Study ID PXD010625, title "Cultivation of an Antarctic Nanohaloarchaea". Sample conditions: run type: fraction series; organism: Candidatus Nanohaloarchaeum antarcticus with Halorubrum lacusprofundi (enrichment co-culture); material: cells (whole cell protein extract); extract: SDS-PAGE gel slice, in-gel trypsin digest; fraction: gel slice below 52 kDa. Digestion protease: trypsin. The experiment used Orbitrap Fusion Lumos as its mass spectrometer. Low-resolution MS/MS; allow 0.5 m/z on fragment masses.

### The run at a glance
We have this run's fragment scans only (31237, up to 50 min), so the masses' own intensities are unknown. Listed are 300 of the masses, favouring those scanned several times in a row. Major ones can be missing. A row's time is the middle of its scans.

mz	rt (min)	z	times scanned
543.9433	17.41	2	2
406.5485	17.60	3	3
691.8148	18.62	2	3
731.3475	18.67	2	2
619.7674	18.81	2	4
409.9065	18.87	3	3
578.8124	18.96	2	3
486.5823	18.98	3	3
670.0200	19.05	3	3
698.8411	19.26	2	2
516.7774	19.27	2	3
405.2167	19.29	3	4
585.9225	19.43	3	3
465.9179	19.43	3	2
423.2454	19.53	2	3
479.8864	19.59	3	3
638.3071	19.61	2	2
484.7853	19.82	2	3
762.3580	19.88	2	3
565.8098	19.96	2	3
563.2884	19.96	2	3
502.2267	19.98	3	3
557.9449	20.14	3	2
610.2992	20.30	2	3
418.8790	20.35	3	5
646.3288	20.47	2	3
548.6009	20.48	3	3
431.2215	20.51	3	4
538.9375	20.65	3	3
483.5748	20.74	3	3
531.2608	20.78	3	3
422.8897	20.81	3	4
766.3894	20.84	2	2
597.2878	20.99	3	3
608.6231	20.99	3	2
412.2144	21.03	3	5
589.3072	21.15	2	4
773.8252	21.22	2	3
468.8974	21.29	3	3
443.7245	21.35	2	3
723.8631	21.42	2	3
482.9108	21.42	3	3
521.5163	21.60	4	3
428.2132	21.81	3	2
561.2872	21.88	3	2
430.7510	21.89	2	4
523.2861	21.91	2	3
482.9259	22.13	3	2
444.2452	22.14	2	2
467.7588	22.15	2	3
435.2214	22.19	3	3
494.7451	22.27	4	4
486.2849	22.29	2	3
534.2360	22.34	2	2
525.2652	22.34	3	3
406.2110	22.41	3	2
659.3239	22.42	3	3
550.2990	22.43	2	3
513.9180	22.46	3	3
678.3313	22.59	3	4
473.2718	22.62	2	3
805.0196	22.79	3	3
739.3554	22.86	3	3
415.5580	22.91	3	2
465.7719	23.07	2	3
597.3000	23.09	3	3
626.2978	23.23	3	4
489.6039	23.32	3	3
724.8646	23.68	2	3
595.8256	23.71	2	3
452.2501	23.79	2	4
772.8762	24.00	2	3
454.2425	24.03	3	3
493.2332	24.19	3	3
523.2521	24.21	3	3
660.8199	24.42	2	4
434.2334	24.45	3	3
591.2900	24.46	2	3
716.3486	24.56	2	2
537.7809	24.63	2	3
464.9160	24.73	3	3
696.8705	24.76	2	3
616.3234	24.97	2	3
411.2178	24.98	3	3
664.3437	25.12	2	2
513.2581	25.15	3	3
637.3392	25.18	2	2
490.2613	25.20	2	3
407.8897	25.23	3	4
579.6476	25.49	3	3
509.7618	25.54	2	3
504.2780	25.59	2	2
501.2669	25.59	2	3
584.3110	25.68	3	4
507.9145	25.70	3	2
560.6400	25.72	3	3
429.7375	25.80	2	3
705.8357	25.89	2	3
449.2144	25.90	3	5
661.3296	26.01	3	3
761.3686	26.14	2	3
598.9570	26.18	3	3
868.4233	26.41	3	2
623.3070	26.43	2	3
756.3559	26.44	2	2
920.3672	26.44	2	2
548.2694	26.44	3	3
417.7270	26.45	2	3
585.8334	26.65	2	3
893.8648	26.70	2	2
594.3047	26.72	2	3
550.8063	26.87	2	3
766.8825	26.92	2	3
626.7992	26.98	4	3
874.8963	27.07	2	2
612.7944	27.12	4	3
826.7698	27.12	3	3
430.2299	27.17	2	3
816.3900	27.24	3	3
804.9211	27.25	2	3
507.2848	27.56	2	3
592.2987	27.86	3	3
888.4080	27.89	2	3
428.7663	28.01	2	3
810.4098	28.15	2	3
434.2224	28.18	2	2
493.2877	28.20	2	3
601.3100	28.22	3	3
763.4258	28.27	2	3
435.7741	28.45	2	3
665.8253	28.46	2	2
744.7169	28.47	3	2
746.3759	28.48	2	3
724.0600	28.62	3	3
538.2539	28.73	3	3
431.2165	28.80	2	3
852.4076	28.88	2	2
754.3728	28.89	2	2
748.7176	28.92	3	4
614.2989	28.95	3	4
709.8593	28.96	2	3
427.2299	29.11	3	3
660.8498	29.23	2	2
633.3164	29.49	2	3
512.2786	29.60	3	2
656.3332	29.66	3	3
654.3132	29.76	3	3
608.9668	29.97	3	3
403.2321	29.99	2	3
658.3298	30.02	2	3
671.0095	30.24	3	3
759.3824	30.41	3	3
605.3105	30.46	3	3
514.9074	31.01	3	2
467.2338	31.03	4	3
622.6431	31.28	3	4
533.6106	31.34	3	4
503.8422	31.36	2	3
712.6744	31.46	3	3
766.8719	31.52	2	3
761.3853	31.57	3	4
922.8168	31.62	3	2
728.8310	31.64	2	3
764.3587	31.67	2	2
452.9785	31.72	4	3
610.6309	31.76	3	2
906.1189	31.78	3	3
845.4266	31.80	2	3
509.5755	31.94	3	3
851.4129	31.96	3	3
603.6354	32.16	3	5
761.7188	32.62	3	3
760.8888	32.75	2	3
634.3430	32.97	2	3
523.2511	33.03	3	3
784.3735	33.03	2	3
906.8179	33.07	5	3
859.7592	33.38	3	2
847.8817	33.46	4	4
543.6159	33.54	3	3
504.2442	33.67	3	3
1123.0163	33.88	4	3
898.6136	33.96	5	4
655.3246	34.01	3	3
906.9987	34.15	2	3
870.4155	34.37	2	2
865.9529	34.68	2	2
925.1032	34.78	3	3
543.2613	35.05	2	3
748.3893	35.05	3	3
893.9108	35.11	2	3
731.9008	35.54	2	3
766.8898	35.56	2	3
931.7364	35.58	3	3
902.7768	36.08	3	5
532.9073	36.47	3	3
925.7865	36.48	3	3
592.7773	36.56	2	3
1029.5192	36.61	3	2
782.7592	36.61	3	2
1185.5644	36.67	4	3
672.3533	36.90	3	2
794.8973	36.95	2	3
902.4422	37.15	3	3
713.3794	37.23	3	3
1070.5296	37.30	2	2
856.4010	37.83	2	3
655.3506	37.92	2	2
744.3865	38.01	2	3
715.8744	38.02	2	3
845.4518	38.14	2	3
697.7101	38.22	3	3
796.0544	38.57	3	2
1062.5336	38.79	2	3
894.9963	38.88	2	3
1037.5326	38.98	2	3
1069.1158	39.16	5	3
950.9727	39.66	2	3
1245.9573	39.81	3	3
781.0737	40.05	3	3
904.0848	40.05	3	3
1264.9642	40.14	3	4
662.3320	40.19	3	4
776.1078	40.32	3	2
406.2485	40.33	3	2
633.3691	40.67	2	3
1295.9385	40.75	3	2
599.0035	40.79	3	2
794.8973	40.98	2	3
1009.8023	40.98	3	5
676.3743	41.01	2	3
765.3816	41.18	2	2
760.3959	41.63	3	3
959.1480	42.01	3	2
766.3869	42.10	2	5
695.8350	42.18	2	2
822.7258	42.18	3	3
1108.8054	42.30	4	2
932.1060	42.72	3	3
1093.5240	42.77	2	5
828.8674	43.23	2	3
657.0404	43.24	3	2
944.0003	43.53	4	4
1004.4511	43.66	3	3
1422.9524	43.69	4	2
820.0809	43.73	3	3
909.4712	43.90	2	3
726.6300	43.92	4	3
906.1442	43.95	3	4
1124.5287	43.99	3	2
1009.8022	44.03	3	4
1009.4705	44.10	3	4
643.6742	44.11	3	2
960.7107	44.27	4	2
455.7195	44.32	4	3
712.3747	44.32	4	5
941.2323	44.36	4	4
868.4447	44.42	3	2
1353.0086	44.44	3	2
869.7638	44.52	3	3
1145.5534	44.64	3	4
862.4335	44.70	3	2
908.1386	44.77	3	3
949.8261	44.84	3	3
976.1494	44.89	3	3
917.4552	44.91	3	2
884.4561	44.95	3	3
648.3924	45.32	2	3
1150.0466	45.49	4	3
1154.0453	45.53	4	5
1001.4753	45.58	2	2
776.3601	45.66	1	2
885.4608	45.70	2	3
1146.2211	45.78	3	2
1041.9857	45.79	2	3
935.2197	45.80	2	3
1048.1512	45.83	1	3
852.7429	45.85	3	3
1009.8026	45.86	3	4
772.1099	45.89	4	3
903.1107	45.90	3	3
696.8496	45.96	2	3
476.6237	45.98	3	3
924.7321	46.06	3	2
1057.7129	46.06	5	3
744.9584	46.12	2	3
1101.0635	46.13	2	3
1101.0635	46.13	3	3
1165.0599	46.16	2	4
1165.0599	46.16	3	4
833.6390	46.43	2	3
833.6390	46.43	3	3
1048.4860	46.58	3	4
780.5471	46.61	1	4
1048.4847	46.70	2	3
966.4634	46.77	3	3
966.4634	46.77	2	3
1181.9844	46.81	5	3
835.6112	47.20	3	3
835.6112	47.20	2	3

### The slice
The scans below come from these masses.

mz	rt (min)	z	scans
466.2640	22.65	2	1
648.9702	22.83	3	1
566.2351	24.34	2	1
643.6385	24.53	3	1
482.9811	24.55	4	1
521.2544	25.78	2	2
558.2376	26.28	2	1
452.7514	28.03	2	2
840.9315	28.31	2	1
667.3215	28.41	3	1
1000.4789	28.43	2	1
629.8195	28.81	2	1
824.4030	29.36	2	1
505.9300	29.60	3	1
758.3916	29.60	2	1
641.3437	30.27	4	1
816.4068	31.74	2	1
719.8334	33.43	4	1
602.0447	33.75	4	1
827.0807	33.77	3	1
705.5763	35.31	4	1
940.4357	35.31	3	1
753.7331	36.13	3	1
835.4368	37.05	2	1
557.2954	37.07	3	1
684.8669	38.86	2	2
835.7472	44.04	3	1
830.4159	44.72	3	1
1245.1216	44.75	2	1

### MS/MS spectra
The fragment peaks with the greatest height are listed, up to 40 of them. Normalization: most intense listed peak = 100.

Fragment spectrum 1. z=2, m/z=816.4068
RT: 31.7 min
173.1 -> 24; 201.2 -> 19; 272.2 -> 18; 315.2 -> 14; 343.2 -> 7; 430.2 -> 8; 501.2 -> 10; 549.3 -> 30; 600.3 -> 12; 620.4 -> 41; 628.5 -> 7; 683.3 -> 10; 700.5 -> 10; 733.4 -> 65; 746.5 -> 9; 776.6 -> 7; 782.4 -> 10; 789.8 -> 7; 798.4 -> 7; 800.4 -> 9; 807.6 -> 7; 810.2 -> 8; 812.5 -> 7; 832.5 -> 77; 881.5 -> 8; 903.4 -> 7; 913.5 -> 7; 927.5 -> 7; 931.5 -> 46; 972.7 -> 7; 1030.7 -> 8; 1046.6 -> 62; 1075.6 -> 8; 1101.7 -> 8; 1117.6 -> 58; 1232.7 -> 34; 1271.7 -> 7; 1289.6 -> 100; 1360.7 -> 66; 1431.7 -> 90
Rank 1: TVAAGDADVVLAGGMER (prob. 0.99)
Fragment assignments: 1289.6 (y13+) | 1431.7 (y15+) | 832.5 (y8+) | 1360.7 (y14+) | 733.4 (y7+) | 1046.6 (y10+) | 1117.6 (y11+) | 931.5 (y9+) | 620.4 (y6+) | 1232.7 (y12+) | 549.3 (y5+) | 173.1 (a2+) | 201.2 (b2+) | 272.2 (b3+) | 315.2 (a4+) | 782.4 (b9-H2O+) | 683.3 (b8-H2O+) | 800.4 (b9+) | 881.5 (b10-H2O+) | 807.6 (prec-H2O++) | 1271.7 (y13-H2O+) | 913.5 (y9-H2O+) | 343.2 (b4+)

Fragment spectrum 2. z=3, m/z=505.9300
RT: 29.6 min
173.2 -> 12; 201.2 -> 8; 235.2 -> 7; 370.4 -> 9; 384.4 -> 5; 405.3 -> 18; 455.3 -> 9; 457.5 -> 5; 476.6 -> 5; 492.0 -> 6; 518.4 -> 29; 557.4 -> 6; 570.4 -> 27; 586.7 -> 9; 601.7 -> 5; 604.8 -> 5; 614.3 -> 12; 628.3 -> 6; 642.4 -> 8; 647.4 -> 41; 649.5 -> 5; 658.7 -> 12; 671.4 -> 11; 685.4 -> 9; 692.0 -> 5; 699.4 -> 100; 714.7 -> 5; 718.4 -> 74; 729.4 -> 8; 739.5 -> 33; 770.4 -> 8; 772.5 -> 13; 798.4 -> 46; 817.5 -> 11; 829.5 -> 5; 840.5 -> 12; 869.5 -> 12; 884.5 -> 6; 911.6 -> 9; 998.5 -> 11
Rank 1: RAGVADEVAEITER (prob. 0.99)
Fragment assignments: 699.4 (b7+) | 718.4 (y6+) | 798.4 (b8+) | 647.4 (y5+) | 518.4 (y4+) | 570.4 (b6+) | 405.3 (y3+) | 869.5 (b9+) | 998.5 (b10+) | 817.5 (y7+) | 671.4 (b13++ or y13-H2O++) | 455.3 (b5+) | 384.4 (b4+)

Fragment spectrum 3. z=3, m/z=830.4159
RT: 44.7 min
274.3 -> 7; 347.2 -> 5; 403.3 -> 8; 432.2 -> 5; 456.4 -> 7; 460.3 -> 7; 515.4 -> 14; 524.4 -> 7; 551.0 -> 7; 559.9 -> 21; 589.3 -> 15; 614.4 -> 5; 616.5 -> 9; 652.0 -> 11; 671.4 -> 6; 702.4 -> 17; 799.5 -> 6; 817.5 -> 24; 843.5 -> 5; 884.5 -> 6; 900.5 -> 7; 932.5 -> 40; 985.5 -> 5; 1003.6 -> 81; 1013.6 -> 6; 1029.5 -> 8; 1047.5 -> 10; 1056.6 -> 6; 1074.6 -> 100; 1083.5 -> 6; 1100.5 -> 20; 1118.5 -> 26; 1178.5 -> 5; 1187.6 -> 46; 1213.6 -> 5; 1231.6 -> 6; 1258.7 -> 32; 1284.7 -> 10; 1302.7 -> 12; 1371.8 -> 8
Rank 1: MTNLGTAGATEALAIAADDLWEVR (prob. 0.99)
Fragment assignments: 1074.6 (y9+) | 1003.6 (y8+) | 1187.6 (y10+) | 932.5 (y7+) | 1258.7 (y11+) | 1118.5 (b12+) | 817.5 (y6+ or b9+) | 559.9 (b12++) | 1100.5 (b12-H2O+) | 702.4 (y5+) | 589.3 (y4+) | 1302.7 (b14+) | 652.0 (b14++) | 1284.7 (b14-H2O+) | 1047.5 (b11+) | 616.5 (b13++) | 1371.8 (y12+) | 403.3 (y3+) | 1029.5 (b11-H2O+) | 460.3 (b4+) | 551.0 (b12-H2O++) | 524.4 (b11++) | 274.3 (y2+) | 900.5 (b10-H2O+) | 671.4 (b7-H2O+) | 1231.6 (b13+) | 1056.6 (y9-H2O+) | 347.2 (b3+) | 1213.6 (b13-H2O+) | 985.5 (y8-H2O+) | 432.2 (a4+)

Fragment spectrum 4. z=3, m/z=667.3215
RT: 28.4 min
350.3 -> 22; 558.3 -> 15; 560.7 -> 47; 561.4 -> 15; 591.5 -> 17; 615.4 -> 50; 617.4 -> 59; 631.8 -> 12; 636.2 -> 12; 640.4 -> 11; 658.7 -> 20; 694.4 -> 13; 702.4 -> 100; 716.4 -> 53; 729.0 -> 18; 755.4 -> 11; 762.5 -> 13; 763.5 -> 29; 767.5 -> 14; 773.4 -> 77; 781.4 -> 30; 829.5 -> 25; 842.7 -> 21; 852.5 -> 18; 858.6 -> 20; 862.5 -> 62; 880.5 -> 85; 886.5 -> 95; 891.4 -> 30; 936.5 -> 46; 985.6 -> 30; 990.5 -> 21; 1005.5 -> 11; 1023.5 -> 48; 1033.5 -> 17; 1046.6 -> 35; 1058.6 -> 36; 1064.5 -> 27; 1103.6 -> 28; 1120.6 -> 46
Rank 1: LLGGHSESVPSYASGGYYR (prob. 0.99)
Fragment assignments: 702.4 (y6+) | 880.5 (b9+) | 773.4 (y7+) | 862.5 (b9-H2O+) | 615.4 (y5+) | 1023.5 (y9+) | 560.7 (y10++) | 1120.6 (y10+) | 936.5 (y8+) | 1046.6 (b11-H2O+) | 781.4 (b8+) | 763.5 (b8-H2O+) | 1064.5 (b11+) | 558.3 (y4+) | 694.4 (b7+) | 755.4 (y7-H2O+) | 1005.5 (y9-H2O+)

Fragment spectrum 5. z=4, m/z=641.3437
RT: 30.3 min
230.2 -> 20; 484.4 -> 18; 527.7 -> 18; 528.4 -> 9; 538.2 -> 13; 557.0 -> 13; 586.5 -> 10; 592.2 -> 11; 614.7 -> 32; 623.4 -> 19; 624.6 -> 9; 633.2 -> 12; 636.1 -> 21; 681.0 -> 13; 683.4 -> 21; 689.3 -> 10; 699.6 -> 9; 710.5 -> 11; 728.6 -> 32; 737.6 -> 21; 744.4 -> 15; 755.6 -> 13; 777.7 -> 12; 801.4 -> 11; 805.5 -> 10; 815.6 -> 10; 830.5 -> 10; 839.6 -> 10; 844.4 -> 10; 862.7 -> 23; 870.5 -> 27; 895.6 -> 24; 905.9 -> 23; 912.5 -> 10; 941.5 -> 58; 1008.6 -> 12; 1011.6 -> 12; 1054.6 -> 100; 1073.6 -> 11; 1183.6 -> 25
Rank 1: GQHVTVHADEPVQGVIGQTAIHLR (prob. 0.90)
Fragment assignments: 728.6 (b14++) | 895.6 (y8+) | 636.1 (b12++) | 538.2 (y4+ or b10++) | 681.0 (y19+++) | 557.0 (b16+++) | 1008.6 (y9+) | 710.5 (y6+) | 586.5 (b11++) | 830.5 (b8+)

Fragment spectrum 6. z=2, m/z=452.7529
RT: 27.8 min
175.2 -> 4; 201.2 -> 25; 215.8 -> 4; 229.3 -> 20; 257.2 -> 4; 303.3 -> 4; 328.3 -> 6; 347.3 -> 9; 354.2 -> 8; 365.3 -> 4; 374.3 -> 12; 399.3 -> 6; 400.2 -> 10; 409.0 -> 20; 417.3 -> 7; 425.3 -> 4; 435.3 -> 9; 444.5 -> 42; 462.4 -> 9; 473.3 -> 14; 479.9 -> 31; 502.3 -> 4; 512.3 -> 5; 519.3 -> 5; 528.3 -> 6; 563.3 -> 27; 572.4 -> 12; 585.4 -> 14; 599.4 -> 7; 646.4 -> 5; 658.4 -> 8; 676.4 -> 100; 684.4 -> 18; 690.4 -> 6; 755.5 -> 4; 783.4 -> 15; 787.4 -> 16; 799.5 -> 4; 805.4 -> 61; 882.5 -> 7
Rank 1: VELTDSLK (prob. 0.90)
Fragment assignments: 676.4 (y6+) | 805.4 (y7+) | 563.3 (y5+) | 201.2 (a2+) | 229.3 (b2+) | 787.4 (y7-H2O+) | 347.3 (y3+) | 462.4 (y4+) | 658.4 (y6-H2O+) | 425.3 (b4-H2O+)

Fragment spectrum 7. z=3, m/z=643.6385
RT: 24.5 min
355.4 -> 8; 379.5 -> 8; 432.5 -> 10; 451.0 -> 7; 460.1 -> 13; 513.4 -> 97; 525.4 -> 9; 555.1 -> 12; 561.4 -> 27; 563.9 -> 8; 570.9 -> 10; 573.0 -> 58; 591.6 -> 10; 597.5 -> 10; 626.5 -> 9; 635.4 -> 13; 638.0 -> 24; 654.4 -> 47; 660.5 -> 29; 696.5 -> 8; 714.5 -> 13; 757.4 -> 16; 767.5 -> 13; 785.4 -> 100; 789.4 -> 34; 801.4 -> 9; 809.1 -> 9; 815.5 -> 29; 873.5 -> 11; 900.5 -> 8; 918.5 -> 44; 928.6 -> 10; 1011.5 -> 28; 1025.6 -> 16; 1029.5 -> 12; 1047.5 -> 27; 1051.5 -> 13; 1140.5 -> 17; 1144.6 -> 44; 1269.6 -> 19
Rank 1: VGRPDEMPEEEVEKER (prob. 0.99)
Fragment assignments: 785.4 (b7+) | 573.0 (y9++) | 654.4 (b6+) | 918.5 (y7+) | 1144.6 (y9+) | 789.4 (y6+) | 660.5 (y5+) | 1011.5 (b9+) | 1047.5 (y8+) | 561.4 (y4+) | 1269.6 (b11+) | 1140.5 (b10+) | 757.4 (a7+) | 635.4 (b11++) | 767.5 (b7-H2O+) | 1029.5 (y8-H2O+) | 570.9 (b10++) | 591.6 (y14+++) | 626.5 (b11-H2O++) | 525.4 (b5+) | 809.1 (y13++) | 563.9 (y9-H2O++) | 900.5 (y7-H2O+) | 451.0 (y7-H2O++)

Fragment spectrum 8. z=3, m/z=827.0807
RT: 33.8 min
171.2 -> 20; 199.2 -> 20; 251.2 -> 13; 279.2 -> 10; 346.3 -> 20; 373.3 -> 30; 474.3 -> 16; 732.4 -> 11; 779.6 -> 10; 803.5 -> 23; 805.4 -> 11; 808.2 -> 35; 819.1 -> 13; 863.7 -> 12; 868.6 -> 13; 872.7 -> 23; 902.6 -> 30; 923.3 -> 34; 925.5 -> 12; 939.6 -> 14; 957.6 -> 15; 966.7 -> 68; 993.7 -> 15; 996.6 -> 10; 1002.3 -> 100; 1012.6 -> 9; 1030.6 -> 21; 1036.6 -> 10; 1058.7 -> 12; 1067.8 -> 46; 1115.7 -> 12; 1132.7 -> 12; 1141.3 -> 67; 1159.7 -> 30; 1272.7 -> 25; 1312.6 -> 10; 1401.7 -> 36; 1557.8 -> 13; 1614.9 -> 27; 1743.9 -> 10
Rank 1: not identified

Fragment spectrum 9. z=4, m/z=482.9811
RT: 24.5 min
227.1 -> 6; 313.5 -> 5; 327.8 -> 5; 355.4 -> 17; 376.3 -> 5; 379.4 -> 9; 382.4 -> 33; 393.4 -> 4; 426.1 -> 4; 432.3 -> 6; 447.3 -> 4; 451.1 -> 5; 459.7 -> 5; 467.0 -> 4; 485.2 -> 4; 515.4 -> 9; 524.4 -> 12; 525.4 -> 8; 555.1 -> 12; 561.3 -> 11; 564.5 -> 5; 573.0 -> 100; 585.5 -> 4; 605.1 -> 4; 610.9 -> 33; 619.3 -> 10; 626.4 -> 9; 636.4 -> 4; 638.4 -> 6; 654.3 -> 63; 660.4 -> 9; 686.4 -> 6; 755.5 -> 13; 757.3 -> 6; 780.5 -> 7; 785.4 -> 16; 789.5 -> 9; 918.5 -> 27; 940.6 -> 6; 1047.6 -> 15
The same neutral mass as scan 7, at another charge and at about the same time. Shared peaks include scan 7's b6+, b7+, y4+, y5+, y6+, y7+, y8+ and y9++.
Rank 1: VGRPDEMPEEEVEKER (prob. 0.99)
Fragment assignments: 573.0 (y9++) | 654.3 (b6+) | 382.4 (y9+++) | 610.9 (y15+++) | 918.5 (y7+) | 785.4 (b7+) | 1047.6 (y8+) | 524.4 (y8++) | 561.3 (y4+) | 660.4 (y5+) | 626.4 (a6+ or b11-H2O++) | 789.5 (y6+) | 515.4 (y8-H2O++) | 525.4 (b5+) | 432.3 (y3+) | 638.4 (y10++) | 327.8 (b6++) | 459.7 (y7++) | 636.4 (b6-H2O+)

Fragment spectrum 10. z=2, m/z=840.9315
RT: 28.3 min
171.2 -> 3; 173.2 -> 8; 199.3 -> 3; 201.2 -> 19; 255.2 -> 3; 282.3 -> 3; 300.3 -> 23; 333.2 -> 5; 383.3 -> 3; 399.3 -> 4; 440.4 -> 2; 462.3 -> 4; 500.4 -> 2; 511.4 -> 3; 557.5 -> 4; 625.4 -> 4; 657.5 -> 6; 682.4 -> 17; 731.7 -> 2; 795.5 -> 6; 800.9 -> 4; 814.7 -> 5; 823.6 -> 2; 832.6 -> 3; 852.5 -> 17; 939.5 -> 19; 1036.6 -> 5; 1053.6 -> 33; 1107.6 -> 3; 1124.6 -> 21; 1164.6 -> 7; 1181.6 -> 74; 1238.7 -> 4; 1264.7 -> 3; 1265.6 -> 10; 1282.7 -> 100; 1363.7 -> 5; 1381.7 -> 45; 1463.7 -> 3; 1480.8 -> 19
Rank 1: TVVVTGANSGLGYEGTR (prob. 0.99)
Fragment assignments: 1282.7 (y13+) | 1181.6 (y12+) | 1381.7 (y14+) | 1053.6 (y10+) | 300.3 (b3+) | 1124.6 (y11+) | 939.5 (y9+) | 201.2 (b2+) | 1480.8 (y15+) | 852.5 (y8+) | 682.4 (y6+) | 1265.6 (y13-NH3+) | 173.2 (a2+) | 1164.6 (y12-NH3+) | 795.5 (y7+) | 333.2 (y3+) | 1036.6 (y10-NH3+) | 1363.7 (y14-H2O+) | 399.3 (b4+) | 462.3 (y4+) | 557.5 (b6+) | 625.4 (y5+) | 1264.7 (y13-H2O+) | 1107.6 (y11-NH3+) | 282.3 (b3-H2O+) | 1463.7 (y15-NH3+) | 500.4 (b5+)

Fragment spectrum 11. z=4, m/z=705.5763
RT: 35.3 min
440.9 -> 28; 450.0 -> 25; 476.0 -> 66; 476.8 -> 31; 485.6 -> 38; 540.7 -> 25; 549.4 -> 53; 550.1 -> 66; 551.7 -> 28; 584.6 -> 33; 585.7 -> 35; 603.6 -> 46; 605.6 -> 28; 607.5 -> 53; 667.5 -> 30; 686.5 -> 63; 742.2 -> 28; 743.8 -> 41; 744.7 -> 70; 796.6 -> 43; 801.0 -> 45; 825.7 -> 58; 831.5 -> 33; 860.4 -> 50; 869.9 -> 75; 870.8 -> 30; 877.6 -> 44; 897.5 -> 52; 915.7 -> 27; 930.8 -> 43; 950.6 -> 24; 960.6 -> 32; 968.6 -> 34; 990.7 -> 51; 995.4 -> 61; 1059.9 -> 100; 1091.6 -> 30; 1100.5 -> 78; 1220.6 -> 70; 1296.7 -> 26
Rank 1: IEAERDYLTELDSAIGDADHGGNMAR (prob. 0.90)
Fragment assignments: 1100.5 (y11+) | 1220.6 (b10+) | 686.5 (y14++) | 607.5 (y12++) | 990.7 (b8+) | 877.6 (b7+) | 743.8 (y15++) | 667.5 (b11++) | 1091.6 (b9+) | 605.6 (y6+) | 742.2 (y7+) | 915.7 (y18++)

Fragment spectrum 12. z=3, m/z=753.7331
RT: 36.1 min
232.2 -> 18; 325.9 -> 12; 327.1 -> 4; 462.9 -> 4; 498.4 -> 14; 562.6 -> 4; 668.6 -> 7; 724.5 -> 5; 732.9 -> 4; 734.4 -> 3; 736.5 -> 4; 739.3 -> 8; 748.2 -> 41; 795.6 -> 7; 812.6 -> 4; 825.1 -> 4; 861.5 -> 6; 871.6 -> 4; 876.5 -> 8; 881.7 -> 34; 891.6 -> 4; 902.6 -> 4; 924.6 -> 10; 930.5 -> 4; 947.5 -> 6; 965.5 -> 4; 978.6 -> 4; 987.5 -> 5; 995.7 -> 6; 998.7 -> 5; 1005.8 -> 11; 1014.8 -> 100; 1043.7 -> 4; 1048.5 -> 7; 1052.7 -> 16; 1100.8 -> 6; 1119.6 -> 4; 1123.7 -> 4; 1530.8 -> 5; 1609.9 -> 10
Rank 1: RLLDLLAEQAATAGADRFDGR (prob. 0.99)
Fragment assignments: 1014.8 (b19++) | 881.7 (y17++) | 232.2 (y2+) | 1052.7 (b9+) | 498.4 (b4+) | 325.9 (y5++) | 1005.8 (b19-H2O++) | 924.6 (b8+) | 1609.9 (b16+) | 876.5 (y8-NH3+) | 668.6 (y13++) | 795.6 (b7+) | 1048.5 (y10-NH3+) | 995.7 (y19++) | 947.5 (y9-NH3+) | 724.5 (b6+) | 1119.6 (y11-NH3+) | 462.9 (b8++) | 562.6 (b10++) | 825.1 (y16++) | 1123.7 (b10+) | 732.9 (y14++)

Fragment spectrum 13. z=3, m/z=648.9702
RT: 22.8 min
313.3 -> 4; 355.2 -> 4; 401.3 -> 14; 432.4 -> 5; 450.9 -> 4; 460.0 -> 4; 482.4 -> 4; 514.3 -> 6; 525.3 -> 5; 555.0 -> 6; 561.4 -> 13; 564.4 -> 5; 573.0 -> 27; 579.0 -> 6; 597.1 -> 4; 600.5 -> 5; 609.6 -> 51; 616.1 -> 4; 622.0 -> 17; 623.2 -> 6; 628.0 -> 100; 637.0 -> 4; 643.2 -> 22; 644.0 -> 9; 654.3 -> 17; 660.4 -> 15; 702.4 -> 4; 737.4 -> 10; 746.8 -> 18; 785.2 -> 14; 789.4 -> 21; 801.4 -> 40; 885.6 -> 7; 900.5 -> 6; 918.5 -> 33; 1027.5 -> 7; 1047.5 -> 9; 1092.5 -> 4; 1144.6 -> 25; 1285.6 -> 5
Against scan 9, this peptide measures about 15.99 Da heavier. Recurring here: scan 9's y3+, y4+, y5+, y6+, y7+, y7++, y8+ and y9++. Shifted by that mass, divided by the ion's charge: that scan's b7+ to 801.4, y15+++ to 616.1.
Rank 1: VGRPDEM(ox)PEEEVEKER (prob. 0.99)
Fragment assignments: 801.4 (b7+) | 918.5 (y7+) | 573.0 (y9++) | 1144.6 (y9+) | 789.4 (y6+) | 654.3 (b6+) | 660.4 (y5+) | 401.3 (b7++) | 561.4 (y4+) | 1047.5 (y8+) | 1027.5 (b9+) | 514.3 (b9++) | 579.0 (b10++) | 900.5 (y7-H2O+) | 525.3 (b5+) | 432.4 (y3+) | 1285.6 (b11+) | 460.0 (y7++) | 597.1 (y14+++) | 616.1 (y15+++) | 313.3 (b3+)

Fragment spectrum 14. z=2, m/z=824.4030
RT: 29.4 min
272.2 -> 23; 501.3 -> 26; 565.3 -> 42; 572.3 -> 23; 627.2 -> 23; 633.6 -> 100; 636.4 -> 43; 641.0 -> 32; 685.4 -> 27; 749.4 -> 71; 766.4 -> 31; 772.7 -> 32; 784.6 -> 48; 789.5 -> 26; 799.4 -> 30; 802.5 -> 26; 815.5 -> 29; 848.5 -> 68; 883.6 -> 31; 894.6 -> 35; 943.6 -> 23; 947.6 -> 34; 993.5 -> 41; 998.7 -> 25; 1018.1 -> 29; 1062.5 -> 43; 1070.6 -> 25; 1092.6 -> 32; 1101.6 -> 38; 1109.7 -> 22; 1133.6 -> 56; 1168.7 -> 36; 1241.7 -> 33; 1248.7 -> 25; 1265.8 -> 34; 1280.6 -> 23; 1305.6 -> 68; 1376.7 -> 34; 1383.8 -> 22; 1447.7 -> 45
Compared with scan 1, this peptide measures about 15.99 Da heavier. Shared peaks include that scan's b3+. Moved by the same mass: scan 1's y5+ to 565.3, y6+ to 636.4, y7+ to 749.4, y8+ to 848.5, y9+ to 947.6.
Rank 1: TVAAGDADVVLAGGM(ox)ER (prob. 0.99)
Fragment assignments: 749.4 (y7+) | 848.5 (y8+) | 1305.6 (y13+) | 1133.6 (y11+) | 1447.7 (y15+) | 1062.5 (y10+) | 636.4 (y6+) | 565.3 (y5+) | 947.6 (y9+) | 1376.7 (y14+) | 815.5 (prec-H2O++) | 1248.7 (y12+) | 272.2 (b3+)

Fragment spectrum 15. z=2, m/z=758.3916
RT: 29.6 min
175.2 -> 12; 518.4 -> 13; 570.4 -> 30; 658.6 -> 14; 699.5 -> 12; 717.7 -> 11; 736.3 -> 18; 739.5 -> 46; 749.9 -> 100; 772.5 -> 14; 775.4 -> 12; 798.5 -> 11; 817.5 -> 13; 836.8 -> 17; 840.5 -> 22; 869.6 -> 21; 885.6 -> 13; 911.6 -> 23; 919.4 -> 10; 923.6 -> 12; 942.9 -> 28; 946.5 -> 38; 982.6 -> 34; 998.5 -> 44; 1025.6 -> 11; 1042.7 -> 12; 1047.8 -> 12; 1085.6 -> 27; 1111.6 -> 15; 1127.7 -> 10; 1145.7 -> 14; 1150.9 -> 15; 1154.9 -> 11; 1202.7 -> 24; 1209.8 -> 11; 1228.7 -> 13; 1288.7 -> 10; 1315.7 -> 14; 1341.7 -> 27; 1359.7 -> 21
Same neutral mass as scan 2, at another charge and at about the same time. The peaks in common include that scan's b6+, b7+, b8+, b9+, b10+, y4+ and y7+.
Rank 1: RAGVADEVAEITER (prob. 0.99)
Fragment assignments: 749.9 (prec-H2O++) | 998.5 (b10+) | 946.5 (y8+) | 570.4 (b6+) | 1341.7 (b13+) | 869.6 (b9+) | 1359.7 (y13+) | 1111.6 (b11+) | 518.4 (y4+) | 817.5 (y7+) | 699.5 (b7+) | 175.2 (y1+) | 798.5 (b8+) | 1288.7 (y12+)

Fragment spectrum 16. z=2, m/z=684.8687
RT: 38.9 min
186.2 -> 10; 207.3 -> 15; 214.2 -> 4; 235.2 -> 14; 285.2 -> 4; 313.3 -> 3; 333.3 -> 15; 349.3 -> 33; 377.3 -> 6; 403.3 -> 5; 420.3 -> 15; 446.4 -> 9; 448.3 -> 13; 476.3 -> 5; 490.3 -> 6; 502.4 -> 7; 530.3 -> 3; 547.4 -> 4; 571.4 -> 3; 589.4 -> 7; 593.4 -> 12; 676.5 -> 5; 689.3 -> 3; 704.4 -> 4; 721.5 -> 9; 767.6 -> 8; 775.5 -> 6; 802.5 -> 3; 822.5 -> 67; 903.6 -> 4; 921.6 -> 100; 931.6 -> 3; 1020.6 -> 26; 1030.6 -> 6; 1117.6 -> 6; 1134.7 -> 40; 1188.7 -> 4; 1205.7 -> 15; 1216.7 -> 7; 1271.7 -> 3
Rank 1: YANVVTQFLWK (prob. 0.99)
Fragment assignments: 921.6 (y7+) | 822.5 (y6+) | 1134.7 (y9+) | 349.3 (b3+) | 1020.6 (y8+) | 207.3 (a2+) | 1205.7 (y10+) | 333.3 (y2+) | 420.3 (a4+) | 235.2 (b2+) | 448.3 (b4+) | 593.4 (y4+) | 721.5 (y5+) | 446.4 (y3+) | 1117.6 (y9-NH3+) | 903.6 (y7-H2O+) | 704.4 (y5-NH3+) | 547.4 (b5+) | 1188.7 (y10-NH3+) | 530.3 (b5-NH3+)

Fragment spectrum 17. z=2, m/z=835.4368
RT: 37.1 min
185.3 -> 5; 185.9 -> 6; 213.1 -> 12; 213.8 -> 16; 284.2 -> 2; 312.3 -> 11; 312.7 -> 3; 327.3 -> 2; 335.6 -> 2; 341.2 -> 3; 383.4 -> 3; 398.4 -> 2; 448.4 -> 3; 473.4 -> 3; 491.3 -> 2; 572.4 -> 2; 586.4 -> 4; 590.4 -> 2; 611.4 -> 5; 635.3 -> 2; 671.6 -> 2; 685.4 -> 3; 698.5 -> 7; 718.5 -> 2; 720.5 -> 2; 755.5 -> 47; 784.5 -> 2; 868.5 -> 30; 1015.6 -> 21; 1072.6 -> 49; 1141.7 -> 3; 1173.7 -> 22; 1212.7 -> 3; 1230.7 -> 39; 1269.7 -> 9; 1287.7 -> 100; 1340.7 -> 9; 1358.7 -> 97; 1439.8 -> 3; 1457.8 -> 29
Rank 1: VLVAGGTGFIGSYLC(cam)R (prob. 0.99)
Fragment assignments: 1287.7 (y12+) | 1358.7 (y13+) | 1072.6 (y9+) | 755.5 (y6+) | 1230.7 (y11+) | 868.5 (y7+) | 1457.8 (y14+) | 1173.7 (y10+) | 1015.6 (y8+) | 213.1 (b2+) | 312.3 (b3+) | 1340.7 (y13-H2O+) | 1269.7 (y12-H2O+) | 698.5 (y5+) | 185.3 (a2+) | 611.4 (y4+) | 1439.8 (y14-H2O+) | 383.4 (b4+) | 1212.7 (y11-H2O+) | 448.4 (y3+) | 720.5 (y14-H2O++) | 784.5 (b9-H2O+)

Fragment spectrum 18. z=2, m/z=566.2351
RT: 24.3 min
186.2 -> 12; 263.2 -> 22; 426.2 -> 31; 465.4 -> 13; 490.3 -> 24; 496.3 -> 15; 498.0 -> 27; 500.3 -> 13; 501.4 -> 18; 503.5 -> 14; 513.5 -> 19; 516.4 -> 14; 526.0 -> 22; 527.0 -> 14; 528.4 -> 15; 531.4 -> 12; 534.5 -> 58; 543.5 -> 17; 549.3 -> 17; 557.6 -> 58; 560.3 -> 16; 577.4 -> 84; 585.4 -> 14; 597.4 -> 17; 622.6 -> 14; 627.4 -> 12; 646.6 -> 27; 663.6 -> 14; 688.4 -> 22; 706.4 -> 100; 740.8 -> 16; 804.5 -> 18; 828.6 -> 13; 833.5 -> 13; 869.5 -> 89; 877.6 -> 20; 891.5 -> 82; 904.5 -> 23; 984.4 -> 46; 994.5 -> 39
Rank 1: M(ox)DYESSLDR (prob. 0.99)
Fragment assignments: 706.4 (y6+) | 869.5 (y7+) | 577.4 (y5+) | 557.6 (prec-H2O++) | 984.4 (y8+) | 426.2 (b3+) | 490.3 (y4+) | 263.2 (b2+) | 688.4 (y6-H2O+)

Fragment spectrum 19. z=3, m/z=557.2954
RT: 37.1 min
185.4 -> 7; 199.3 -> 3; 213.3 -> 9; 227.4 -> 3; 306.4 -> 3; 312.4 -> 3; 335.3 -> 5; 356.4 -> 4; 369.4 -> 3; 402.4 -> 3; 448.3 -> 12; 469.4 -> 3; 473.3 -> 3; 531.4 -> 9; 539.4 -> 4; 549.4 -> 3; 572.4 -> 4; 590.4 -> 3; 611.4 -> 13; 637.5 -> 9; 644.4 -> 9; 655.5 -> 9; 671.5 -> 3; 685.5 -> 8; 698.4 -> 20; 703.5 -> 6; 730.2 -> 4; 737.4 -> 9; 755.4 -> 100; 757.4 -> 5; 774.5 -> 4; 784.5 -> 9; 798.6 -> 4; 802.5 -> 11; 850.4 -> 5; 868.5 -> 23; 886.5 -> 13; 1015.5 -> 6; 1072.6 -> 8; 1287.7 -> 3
Same neutral mass as scan 17, at another charge and at about the same time. The peaks in common include scan 17's y3+, y4+, y5+, y6+, y7+, y8+, y9+ and y12+.
Rank 1: VLVAGGTGFIGSYLC(cam)R (prob. 0.99)
Fragment assignments: 755.4 (y6+) | 868.5 (y7+) | 698.4 (y5+) | 611.4 (y4+) | 448.3 (y3+) | 802.5 (b9+) | 784.5 (b9-H2O+) | 644.4 (y12++) | 655.5 (b8+) | 213.3 (b2+) | 737.4 (y6-H2O+) | 637.5 (b8-H2O+) | 1072.6 (y9+) | 185.4 (a2+) | 1015.5 (y8+) | 850.4 (y7-H2O+) | 335.3 (y2+) | 312.4 (b3+) | 1287.7 (y12+) | 469.4 (a6+) | 306.4 (y4++)

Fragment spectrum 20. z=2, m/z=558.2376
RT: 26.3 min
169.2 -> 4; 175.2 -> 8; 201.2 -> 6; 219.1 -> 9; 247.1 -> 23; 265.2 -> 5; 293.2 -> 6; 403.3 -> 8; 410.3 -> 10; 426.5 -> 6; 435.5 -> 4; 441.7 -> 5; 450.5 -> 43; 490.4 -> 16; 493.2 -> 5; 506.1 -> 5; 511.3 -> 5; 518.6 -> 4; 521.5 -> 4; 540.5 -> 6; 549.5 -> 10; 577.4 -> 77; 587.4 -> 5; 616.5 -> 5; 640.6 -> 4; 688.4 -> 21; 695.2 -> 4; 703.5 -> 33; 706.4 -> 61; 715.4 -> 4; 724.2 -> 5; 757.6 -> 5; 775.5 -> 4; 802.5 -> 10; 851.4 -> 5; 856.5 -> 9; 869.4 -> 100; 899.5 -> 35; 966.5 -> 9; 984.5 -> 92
Against scan 18, the neutral mass is about 15.99 Da lighter. Shared peaks include that scan's y4+, y5+, y6+, y7+ and y8+. Moved by the same mass: that scan's b2+ to 247.1, b3+ to 410.3.
Rank 1: MDYESSLDR (prob. 0.99)
Fragment assignments: 869.4 (y7+) | 984.5 (y8+) | 577.4 (y5+) | 706.4 (y6+) | 247.1 (b2+) | 688.4 (y6-H2O+) | 490.4 (y4+) | 410.3 (b3+) | 549.5 (prec-H2O++) | 219.1 (a2+) | 966.5 (y8-H2O+) | 175.2 (y1+) | 403.3 (y3+) | 511.3 (a4+) | 851.4 (y7-H2O+) | 435.5 (y7++) | 695.2 (b6-H2O+)

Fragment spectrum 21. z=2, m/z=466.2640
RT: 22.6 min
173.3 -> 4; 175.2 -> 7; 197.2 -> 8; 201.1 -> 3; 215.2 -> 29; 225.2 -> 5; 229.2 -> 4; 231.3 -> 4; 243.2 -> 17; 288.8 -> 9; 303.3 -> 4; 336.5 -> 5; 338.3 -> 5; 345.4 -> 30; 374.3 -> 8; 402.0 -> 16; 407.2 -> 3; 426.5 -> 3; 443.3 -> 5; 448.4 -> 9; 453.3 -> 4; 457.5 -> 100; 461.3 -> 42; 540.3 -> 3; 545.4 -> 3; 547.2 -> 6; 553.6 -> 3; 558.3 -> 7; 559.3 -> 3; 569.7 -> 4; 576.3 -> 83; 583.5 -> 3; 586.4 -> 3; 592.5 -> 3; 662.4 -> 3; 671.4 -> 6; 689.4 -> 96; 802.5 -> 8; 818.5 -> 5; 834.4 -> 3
Rank 1: ELLDSAKR (prob. 0.99)
Fragment assignments: 457.5 (prec-H2O++) | 689.4 (y6+) | 576.3 (y5+) | 461.3 (y4+) | 345.4 (y6++) | 215.2 (a2+) | 243.2 (b2+) | 402.0 (y7++) | 288.8 (y5++) | 802.5 (y7+) | 374.3 (y3+) | 175.2 (y1+) | 671.4 (y6-H2O+) | 338.3 (b3-H2O+) | 225.2 (b2-H2O+) | 231.3 (y4++) | 453.3 (b4-H2O+) | 303.3 (y2+) | 540.3 (b5-H2O+)

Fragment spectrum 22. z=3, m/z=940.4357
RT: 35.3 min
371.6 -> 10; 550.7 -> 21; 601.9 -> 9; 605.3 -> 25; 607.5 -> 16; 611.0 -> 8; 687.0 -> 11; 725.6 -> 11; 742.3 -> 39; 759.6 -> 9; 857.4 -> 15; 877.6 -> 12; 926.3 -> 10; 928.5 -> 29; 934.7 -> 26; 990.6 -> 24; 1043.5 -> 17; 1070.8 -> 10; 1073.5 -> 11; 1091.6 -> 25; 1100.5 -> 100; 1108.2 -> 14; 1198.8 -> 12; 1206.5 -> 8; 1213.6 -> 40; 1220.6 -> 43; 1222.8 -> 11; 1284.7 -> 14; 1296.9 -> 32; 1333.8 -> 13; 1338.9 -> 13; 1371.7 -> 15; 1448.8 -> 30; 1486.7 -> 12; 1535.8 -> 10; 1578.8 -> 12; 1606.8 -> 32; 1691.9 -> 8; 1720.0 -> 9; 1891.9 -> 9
The same neutral mass as scan 11, at another charge and at about the same time. The peaks in common include scan 11's b7+, b8+, b9+, b10+, y6+, y7+, y11+ and y12++.
Rank 1: IEAERDYLTELDSAIGDADHGGNMAR (prob. 0.99)
Fragment assignments: 1100.5 (y11+) | 1220.6 (b10+) | 1213.6 (y12+) | 742.3 (y7+) | 1606.8 (b14+) | 1448.8 (b12+) | 928.5 (y9+) | 934.7 (prec-H2O+++) | 1091.6 (b9+) | 605.3 (y6+) | 990.6 (b8+) | 550.7 (y11++) | 1043.5 (y10+) | 607.5 (y12++) | 857.4 (y8+) | 1371.7 (y14+) | 1284.7 (y13+) | 1108.2 (b20++) | 1333.8 (b11+) | 1486.7 (y15+) | 877.6 (b7+) | 1073.5 (b9-H2O+) | 1535.8 (b13+) | 759.6 (b13-H2O++) | 1720.0 (b15+) | 1891.9 (b17+) | 611.0 (b10++ or y18+++)

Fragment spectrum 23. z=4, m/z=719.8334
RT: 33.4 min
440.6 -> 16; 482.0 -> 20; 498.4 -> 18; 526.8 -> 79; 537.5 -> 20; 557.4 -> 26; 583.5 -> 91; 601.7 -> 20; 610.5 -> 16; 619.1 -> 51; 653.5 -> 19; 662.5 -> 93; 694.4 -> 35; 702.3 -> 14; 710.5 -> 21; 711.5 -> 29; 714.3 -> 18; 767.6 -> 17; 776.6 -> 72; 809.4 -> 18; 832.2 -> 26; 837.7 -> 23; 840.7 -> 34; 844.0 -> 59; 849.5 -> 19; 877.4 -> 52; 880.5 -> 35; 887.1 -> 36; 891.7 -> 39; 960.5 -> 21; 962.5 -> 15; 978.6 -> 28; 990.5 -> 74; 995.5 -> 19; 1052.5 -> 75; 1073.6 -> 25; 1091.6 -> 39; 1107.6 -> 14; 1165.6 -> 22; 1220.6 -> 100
Rank 1: IEAERDYLTELD(cam)SAIGDADHGGNMAR (prob. 0.15) or IEAERDYLTELDSAIGDADHGGNM(cam)AR (prob. 0.10) or IEAERDYLTELDSAIGDADH(cam)GGNMAR (prob. 0.05)
The fragments leave the site open.
Fragment assignments for the first candidate: 1220.6 (b10+) | 990.5 (b8+) | 877.4 (b7+) | 1091.6 (b9+) | 714.3 (b6+) | 962.5 (a8+)

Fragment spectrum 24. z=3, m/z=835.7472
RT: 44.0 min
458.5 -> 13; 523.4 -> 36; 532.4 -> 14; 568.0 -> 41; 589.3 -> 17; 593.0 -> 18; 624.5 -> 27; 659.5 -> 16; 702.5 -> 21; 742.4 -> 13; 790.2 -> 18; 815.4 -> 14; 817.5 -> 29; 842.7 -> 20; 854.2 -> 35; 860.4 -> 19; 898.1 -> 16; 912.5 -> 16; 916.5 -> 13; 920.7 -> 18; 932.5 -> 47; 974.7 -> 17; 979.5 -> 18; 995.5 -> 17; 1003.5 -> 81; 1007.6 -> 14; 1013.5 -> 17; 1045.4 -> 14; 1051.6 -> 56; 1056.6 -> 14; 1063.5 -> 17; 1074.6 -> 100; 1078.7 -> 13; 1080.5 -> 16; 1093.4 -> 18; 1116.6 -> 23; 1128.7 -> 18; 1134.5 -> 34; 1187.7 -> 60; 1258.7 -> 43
Against scan 3, this peptide measures about 15.99 Da heavier. Shared peaks include scan 3's y4+, y5+, y7+, y8+, y9+, y10+ and y11+. Shifted by that mass, divided by the ion's charge: that scan's b11+ to 1063.5, b11++ to 532.4, b12+ to 1134.5, b12++ to 568.0, b13++ to 624.5.
Rank 1: M(ox)TNLGTAGATEALAIAADDLWEVR (prob. 0.90)
Fragment assignments: 1074.6 (y9+) | 1003.5 (y8+) | 1187.7 (y10+) | 932.5 (y7+) | 1258.7 (y11+) | 568.0 (b12++) | 1134.5 (b12+) | 817.5 (y6+) | 624.5 (b13++) | 1116.6 (b22++ or b12-H2O+) | 702.5 (y5+) | 589.3 (y4+) | 1063.5 (b11+) | 815.4 (b9-H2O+) | 1045.4 (b11-H2O+) | 1056.6 (y9-H2O+) | 532.4 (b11++) | 916.5 (b10-H2O+)

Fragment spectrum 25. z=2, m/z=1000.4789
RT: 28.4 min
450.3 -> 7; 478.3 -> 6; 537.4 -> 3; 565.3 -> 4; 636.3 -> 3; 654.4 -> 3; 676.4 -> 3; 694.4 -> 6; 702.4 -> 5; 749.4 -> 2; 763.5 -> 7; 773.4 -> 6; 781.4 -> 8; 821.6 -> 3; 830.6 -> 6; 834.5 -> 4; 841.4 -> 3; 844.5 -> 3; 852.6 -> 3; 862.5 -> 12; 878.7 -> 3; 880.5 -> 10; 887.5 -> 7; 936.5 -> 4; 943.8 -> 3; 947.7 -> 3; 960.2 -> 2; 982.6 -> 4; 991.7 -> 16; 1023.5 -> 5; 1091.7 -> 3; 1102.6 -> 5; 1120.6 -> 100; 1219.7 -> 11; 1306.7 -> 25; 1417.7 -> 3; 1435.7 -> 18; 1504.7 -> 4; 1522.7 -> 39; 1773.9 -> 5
Same neutral mass as scan 4, in a different charge state and at about the same time. The peaks in common include scan 4's b7+, b8+, b9+, y6+, y7+, y8+, y9+ and y10+.
Rank 1: LLGGHSESVPSYASGGYYR (prob. 0.99)
Fragment assignments: 1120.6 (y10+) | 1522.7 (y14+) | 1306.7 (y12+) | 1435.7 (y13+) | 991.7 (prec-H2O++) | 862.5 (b9-H2O+) | 1219.7 (y11+) | 880.5 (b9+) | 781.4 (b8+) | 763.5 (b8-H2O+) | 450.3 (a5+) | 887.5 (y17++) | 830.6 (y15++) | 694.4 (b7+) | 773.4 (y7+) | 478.3 (b5+) | 1773.9 (y17+) | 1102.6 (y10-H2O+) | 702.4 (y6+) | 1023.5 (y9+) | 1504.7 (y14-H2O+) | 565.3 (b6+) | 936.5 (y8+) | 852.6 (a9+) | 537.4 (a6+) | 676.4 (b7-H2O+) | 1417.7 (y13-H2O+) | 821.6 (y15-H2O++)

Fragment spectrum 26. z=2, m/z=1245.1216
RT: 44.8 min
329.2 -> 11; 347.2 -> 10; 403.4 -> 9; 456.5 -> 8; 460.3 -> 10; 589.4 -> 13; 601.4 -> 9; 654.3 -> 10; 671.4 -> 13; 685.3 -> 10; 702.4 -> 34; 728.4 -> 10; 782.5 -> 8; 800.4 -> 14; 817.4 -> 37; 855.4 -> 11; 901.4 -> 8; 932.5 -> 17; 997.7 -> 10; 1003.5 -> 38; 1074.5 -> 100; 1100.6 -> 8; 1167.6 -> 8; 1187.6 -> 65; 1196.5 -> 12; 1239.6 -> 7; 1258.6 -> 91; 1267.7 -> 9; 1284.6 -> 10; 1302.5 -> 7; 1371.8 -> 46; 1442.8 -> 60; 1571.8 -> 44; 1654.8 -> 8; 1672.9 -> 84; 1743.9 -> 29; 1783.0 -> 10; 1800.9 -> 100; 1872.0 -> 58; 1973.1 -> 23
Same neutral mass as scan 3, at another charge and at about the same time. Recurring here: scan 3's y4+, y5+, y7+, y8+, y9+, y10+, y11+ and y12+.
Rank 1: MTNLGTAGATEALAIAADDLWEVR (prob. 0.99)
Fragment assignments: 1074.5 (y9+) | 1800.9 (y17+) | 1258.6 (y11+) | 1672.9 (y15+) | 1187.6 (y10+) | 1442.8 (y13+) | 1872.0 (y18+) | 1371.8 (y12+) | 1571.8 (y14+) | 1003.5 (y8+) | 817.4 (y6+ or b9+) | 702.4 (y5+) | 1743.9 (y16+) | 1973.1 (y19+) | 932.5 (y7+) | 800.4 (b9-NH3+ or y6-NH3+) | 589.4 (y4+) | 671.4 (b7-H2O+) | 329.2 (b3-H2O+) | 728.4 (b8-H2O+) | 347.2 (b3+) | 685.3 (y5-NH3+) | 1783.0 (y17-H2O+) | 460.3 (b4+) | 1284.6 (b14-H2O+) | 403.4 (y3+) | 601.4 (b6-NH3+) | 1100.6 (b12-H2O+) | 901.4 (b10-NH3+) | 1302.5 (b14+)

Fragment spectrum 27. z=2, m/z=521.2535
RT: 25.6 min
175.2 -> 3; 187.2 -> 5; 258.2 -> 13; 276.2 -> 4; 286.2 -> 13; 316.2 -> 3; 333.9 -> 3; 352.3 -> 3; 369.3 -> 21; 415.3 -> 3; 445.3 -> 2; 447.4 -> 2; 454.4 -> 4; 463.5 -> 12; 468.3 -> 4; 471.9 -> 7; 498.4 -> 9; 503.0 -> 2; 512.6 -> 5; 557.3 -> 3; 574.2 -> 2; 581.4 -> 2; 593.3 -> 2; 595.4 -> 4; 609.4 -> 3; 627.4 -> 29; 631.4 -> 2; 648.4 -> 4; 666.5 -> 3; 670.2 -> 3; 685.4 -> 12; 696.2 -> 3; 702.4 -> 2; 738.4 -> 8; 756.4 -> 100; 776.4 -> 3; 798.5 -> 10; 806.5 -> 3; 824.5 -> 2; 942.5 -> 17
Rank 1: VWEEEPPR (prob. 0.99)
Fragment assignments: 756.4 (y6+) | 627.4 (y5+) | 369.3 (y3+) | 942.5 (y7+) | 286.2 (b2+) | 258.2 (a2+) | 498.4 (y4+) | 738.4 (y6-H2O+) | 471.9 (y7++) | 352.3 (y3-NH3+) | 415.3 (b3+) | 609.4 (y5-H2O+) | 175.2 (y1+)

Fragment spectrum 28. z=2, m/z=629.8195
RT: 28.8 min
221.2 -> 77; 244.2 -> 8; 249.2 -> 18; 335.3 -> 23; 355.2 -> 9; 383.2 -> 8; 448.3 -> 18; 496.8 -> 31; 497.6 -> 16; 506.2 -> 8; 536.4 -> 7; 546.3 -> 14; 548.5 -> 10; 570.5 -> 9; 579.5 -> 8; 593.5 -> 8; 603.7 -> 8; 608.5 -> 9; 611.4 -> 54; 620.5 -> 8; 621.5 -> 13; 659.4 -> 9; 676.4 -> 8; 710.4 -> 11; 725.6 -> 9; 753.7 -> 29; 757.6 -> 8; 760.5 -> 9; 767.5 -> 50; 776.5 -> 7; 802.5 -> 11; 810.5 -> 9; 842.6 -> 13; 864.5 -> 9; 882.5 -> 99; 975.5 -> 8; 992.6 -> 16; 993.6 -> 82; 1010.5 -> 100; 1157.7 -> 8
Rank 1: TFQDGVYITSK (prob. 0.99)
Fragment assignments: 1010.5 (y9+) | 882.5 (y8+) | 993.6 (y9-NH3+) | 221.2 (a2+) | 611.4 (y5+) | 767.5 (y7+) | 496.8 (y9-H2O++) | 335.3 (y3+) | 448.3 (y4+) | 249.2 (b2+) | 992.6 (y9-H2O+) | 710.4 (y6+) | 864.5 (y8-H2O+) | 570.5 (y10-H2O++) | 593.5 (y5-H2O+) | 579.5 (y10++) | 506.2 (y9++) | 1157.7 (y10+)

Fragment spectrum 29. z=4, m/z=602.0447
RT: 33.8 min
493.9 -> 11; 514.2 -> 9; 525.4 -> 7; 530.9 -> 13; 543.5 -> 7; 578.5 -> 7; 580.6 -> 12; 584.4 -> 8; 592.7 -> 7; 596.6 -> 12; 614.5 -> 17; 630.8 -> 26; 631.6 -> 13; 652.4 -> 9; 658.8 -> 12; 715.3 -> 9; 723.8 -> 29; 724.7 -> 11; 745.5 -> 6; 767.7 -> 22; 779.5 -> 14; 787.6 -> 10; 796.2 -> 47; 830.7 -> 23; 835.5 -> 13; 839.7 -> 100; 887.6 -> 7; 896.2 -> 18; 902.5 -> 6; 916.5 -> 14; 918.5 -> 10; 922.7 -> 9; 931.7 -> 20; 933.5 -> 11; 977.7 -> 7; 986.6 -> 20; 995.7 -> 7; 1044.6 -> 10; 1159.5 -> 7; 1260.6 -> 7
Rank 1: TTLVQALSGSWTDQHSEEMKR at M+1 (prob. 0.99)
Fragment assignments: 839.7 (y14++) | 796.2 (y13++) | 723.8 (y11++) | 630.8 (y10++) | 767.7 (y12++) | 931.7 (y16++) | 896.2 (y15++) | 614.5 (b6+) | 916.5 (y7+) | 779.5 (y6+) | 596.6 (b6-H2O+) | 580.6 (y9++) | 1044.6 (y8+) | 922.7 (y16-H2O++) | 543.5 (b5+) | 1159.5 (y9+) | 995.7 (y17++) | 1260.6 (y10+) | 525.4 (b5-H2O+)

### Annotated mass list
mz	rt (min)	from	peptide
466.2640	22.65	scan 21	ELLDSAKR
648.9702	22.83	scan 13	VGRPDEM(ox)PEEEVEKER
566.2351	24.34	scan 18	M(ox)DYESSLDR
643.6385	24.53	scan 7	VGRPDEMPEEEVEKER
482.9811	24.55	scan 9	VGRPDEMPEEEVEKER
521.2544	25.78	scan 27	VWEEEPPR
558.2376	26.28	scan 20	MDYESSLDR
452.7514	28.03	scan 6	VELTDSLK
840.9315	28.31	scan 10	TVVVTGANSGLGYEGTR
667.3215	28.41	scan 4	LLGGHSESVPSYASGGYYR
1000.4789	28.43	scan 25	LLGGHSESVPSYASGGYYR
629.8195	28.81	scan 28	TFQDGVYITSK
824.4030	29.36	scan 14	TVAAGDADVVLAGGM(ox)ER
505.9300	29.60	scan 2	RAGVADEVAEITER
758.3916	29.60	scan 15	RAGVADEVAEITER
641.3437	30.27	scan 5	GQHVTVHADEPVQGVIGQTAIHLR
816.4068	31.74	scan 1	TVAAGDADVVLAGGMER
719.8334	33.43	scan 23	IEAERDYLTELD(cam)SAIGDADHGGNMAR (only a guess)
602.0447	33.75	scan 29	TTLVQALSGSWTDQHSEEMKR at M+1
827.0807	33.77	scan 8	no label
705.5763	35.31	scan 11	IEAERDYLTELDSAIGDADHGGNMAR
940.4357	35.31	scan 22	IEAERDYLTELDSAIGDADHGGNMAR
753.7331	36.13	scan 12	RLLDLLAEQAATAGADRFDGR
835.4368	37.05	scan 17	VLVAGGTGFIGSYLC(cam)R
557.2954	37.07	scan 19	VLVAGGTGFIGSYLC(cam)R
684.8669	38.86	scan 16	YANVVTQFLWK
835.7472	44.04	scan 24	M(ox)TNLGTAGATEALAIAADDLWEVR
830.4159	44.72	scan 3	MTNLGTAGATEALAIAADDLWEVR
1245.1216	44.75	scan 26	MTNLGTAGATEALAIAADDLWEVR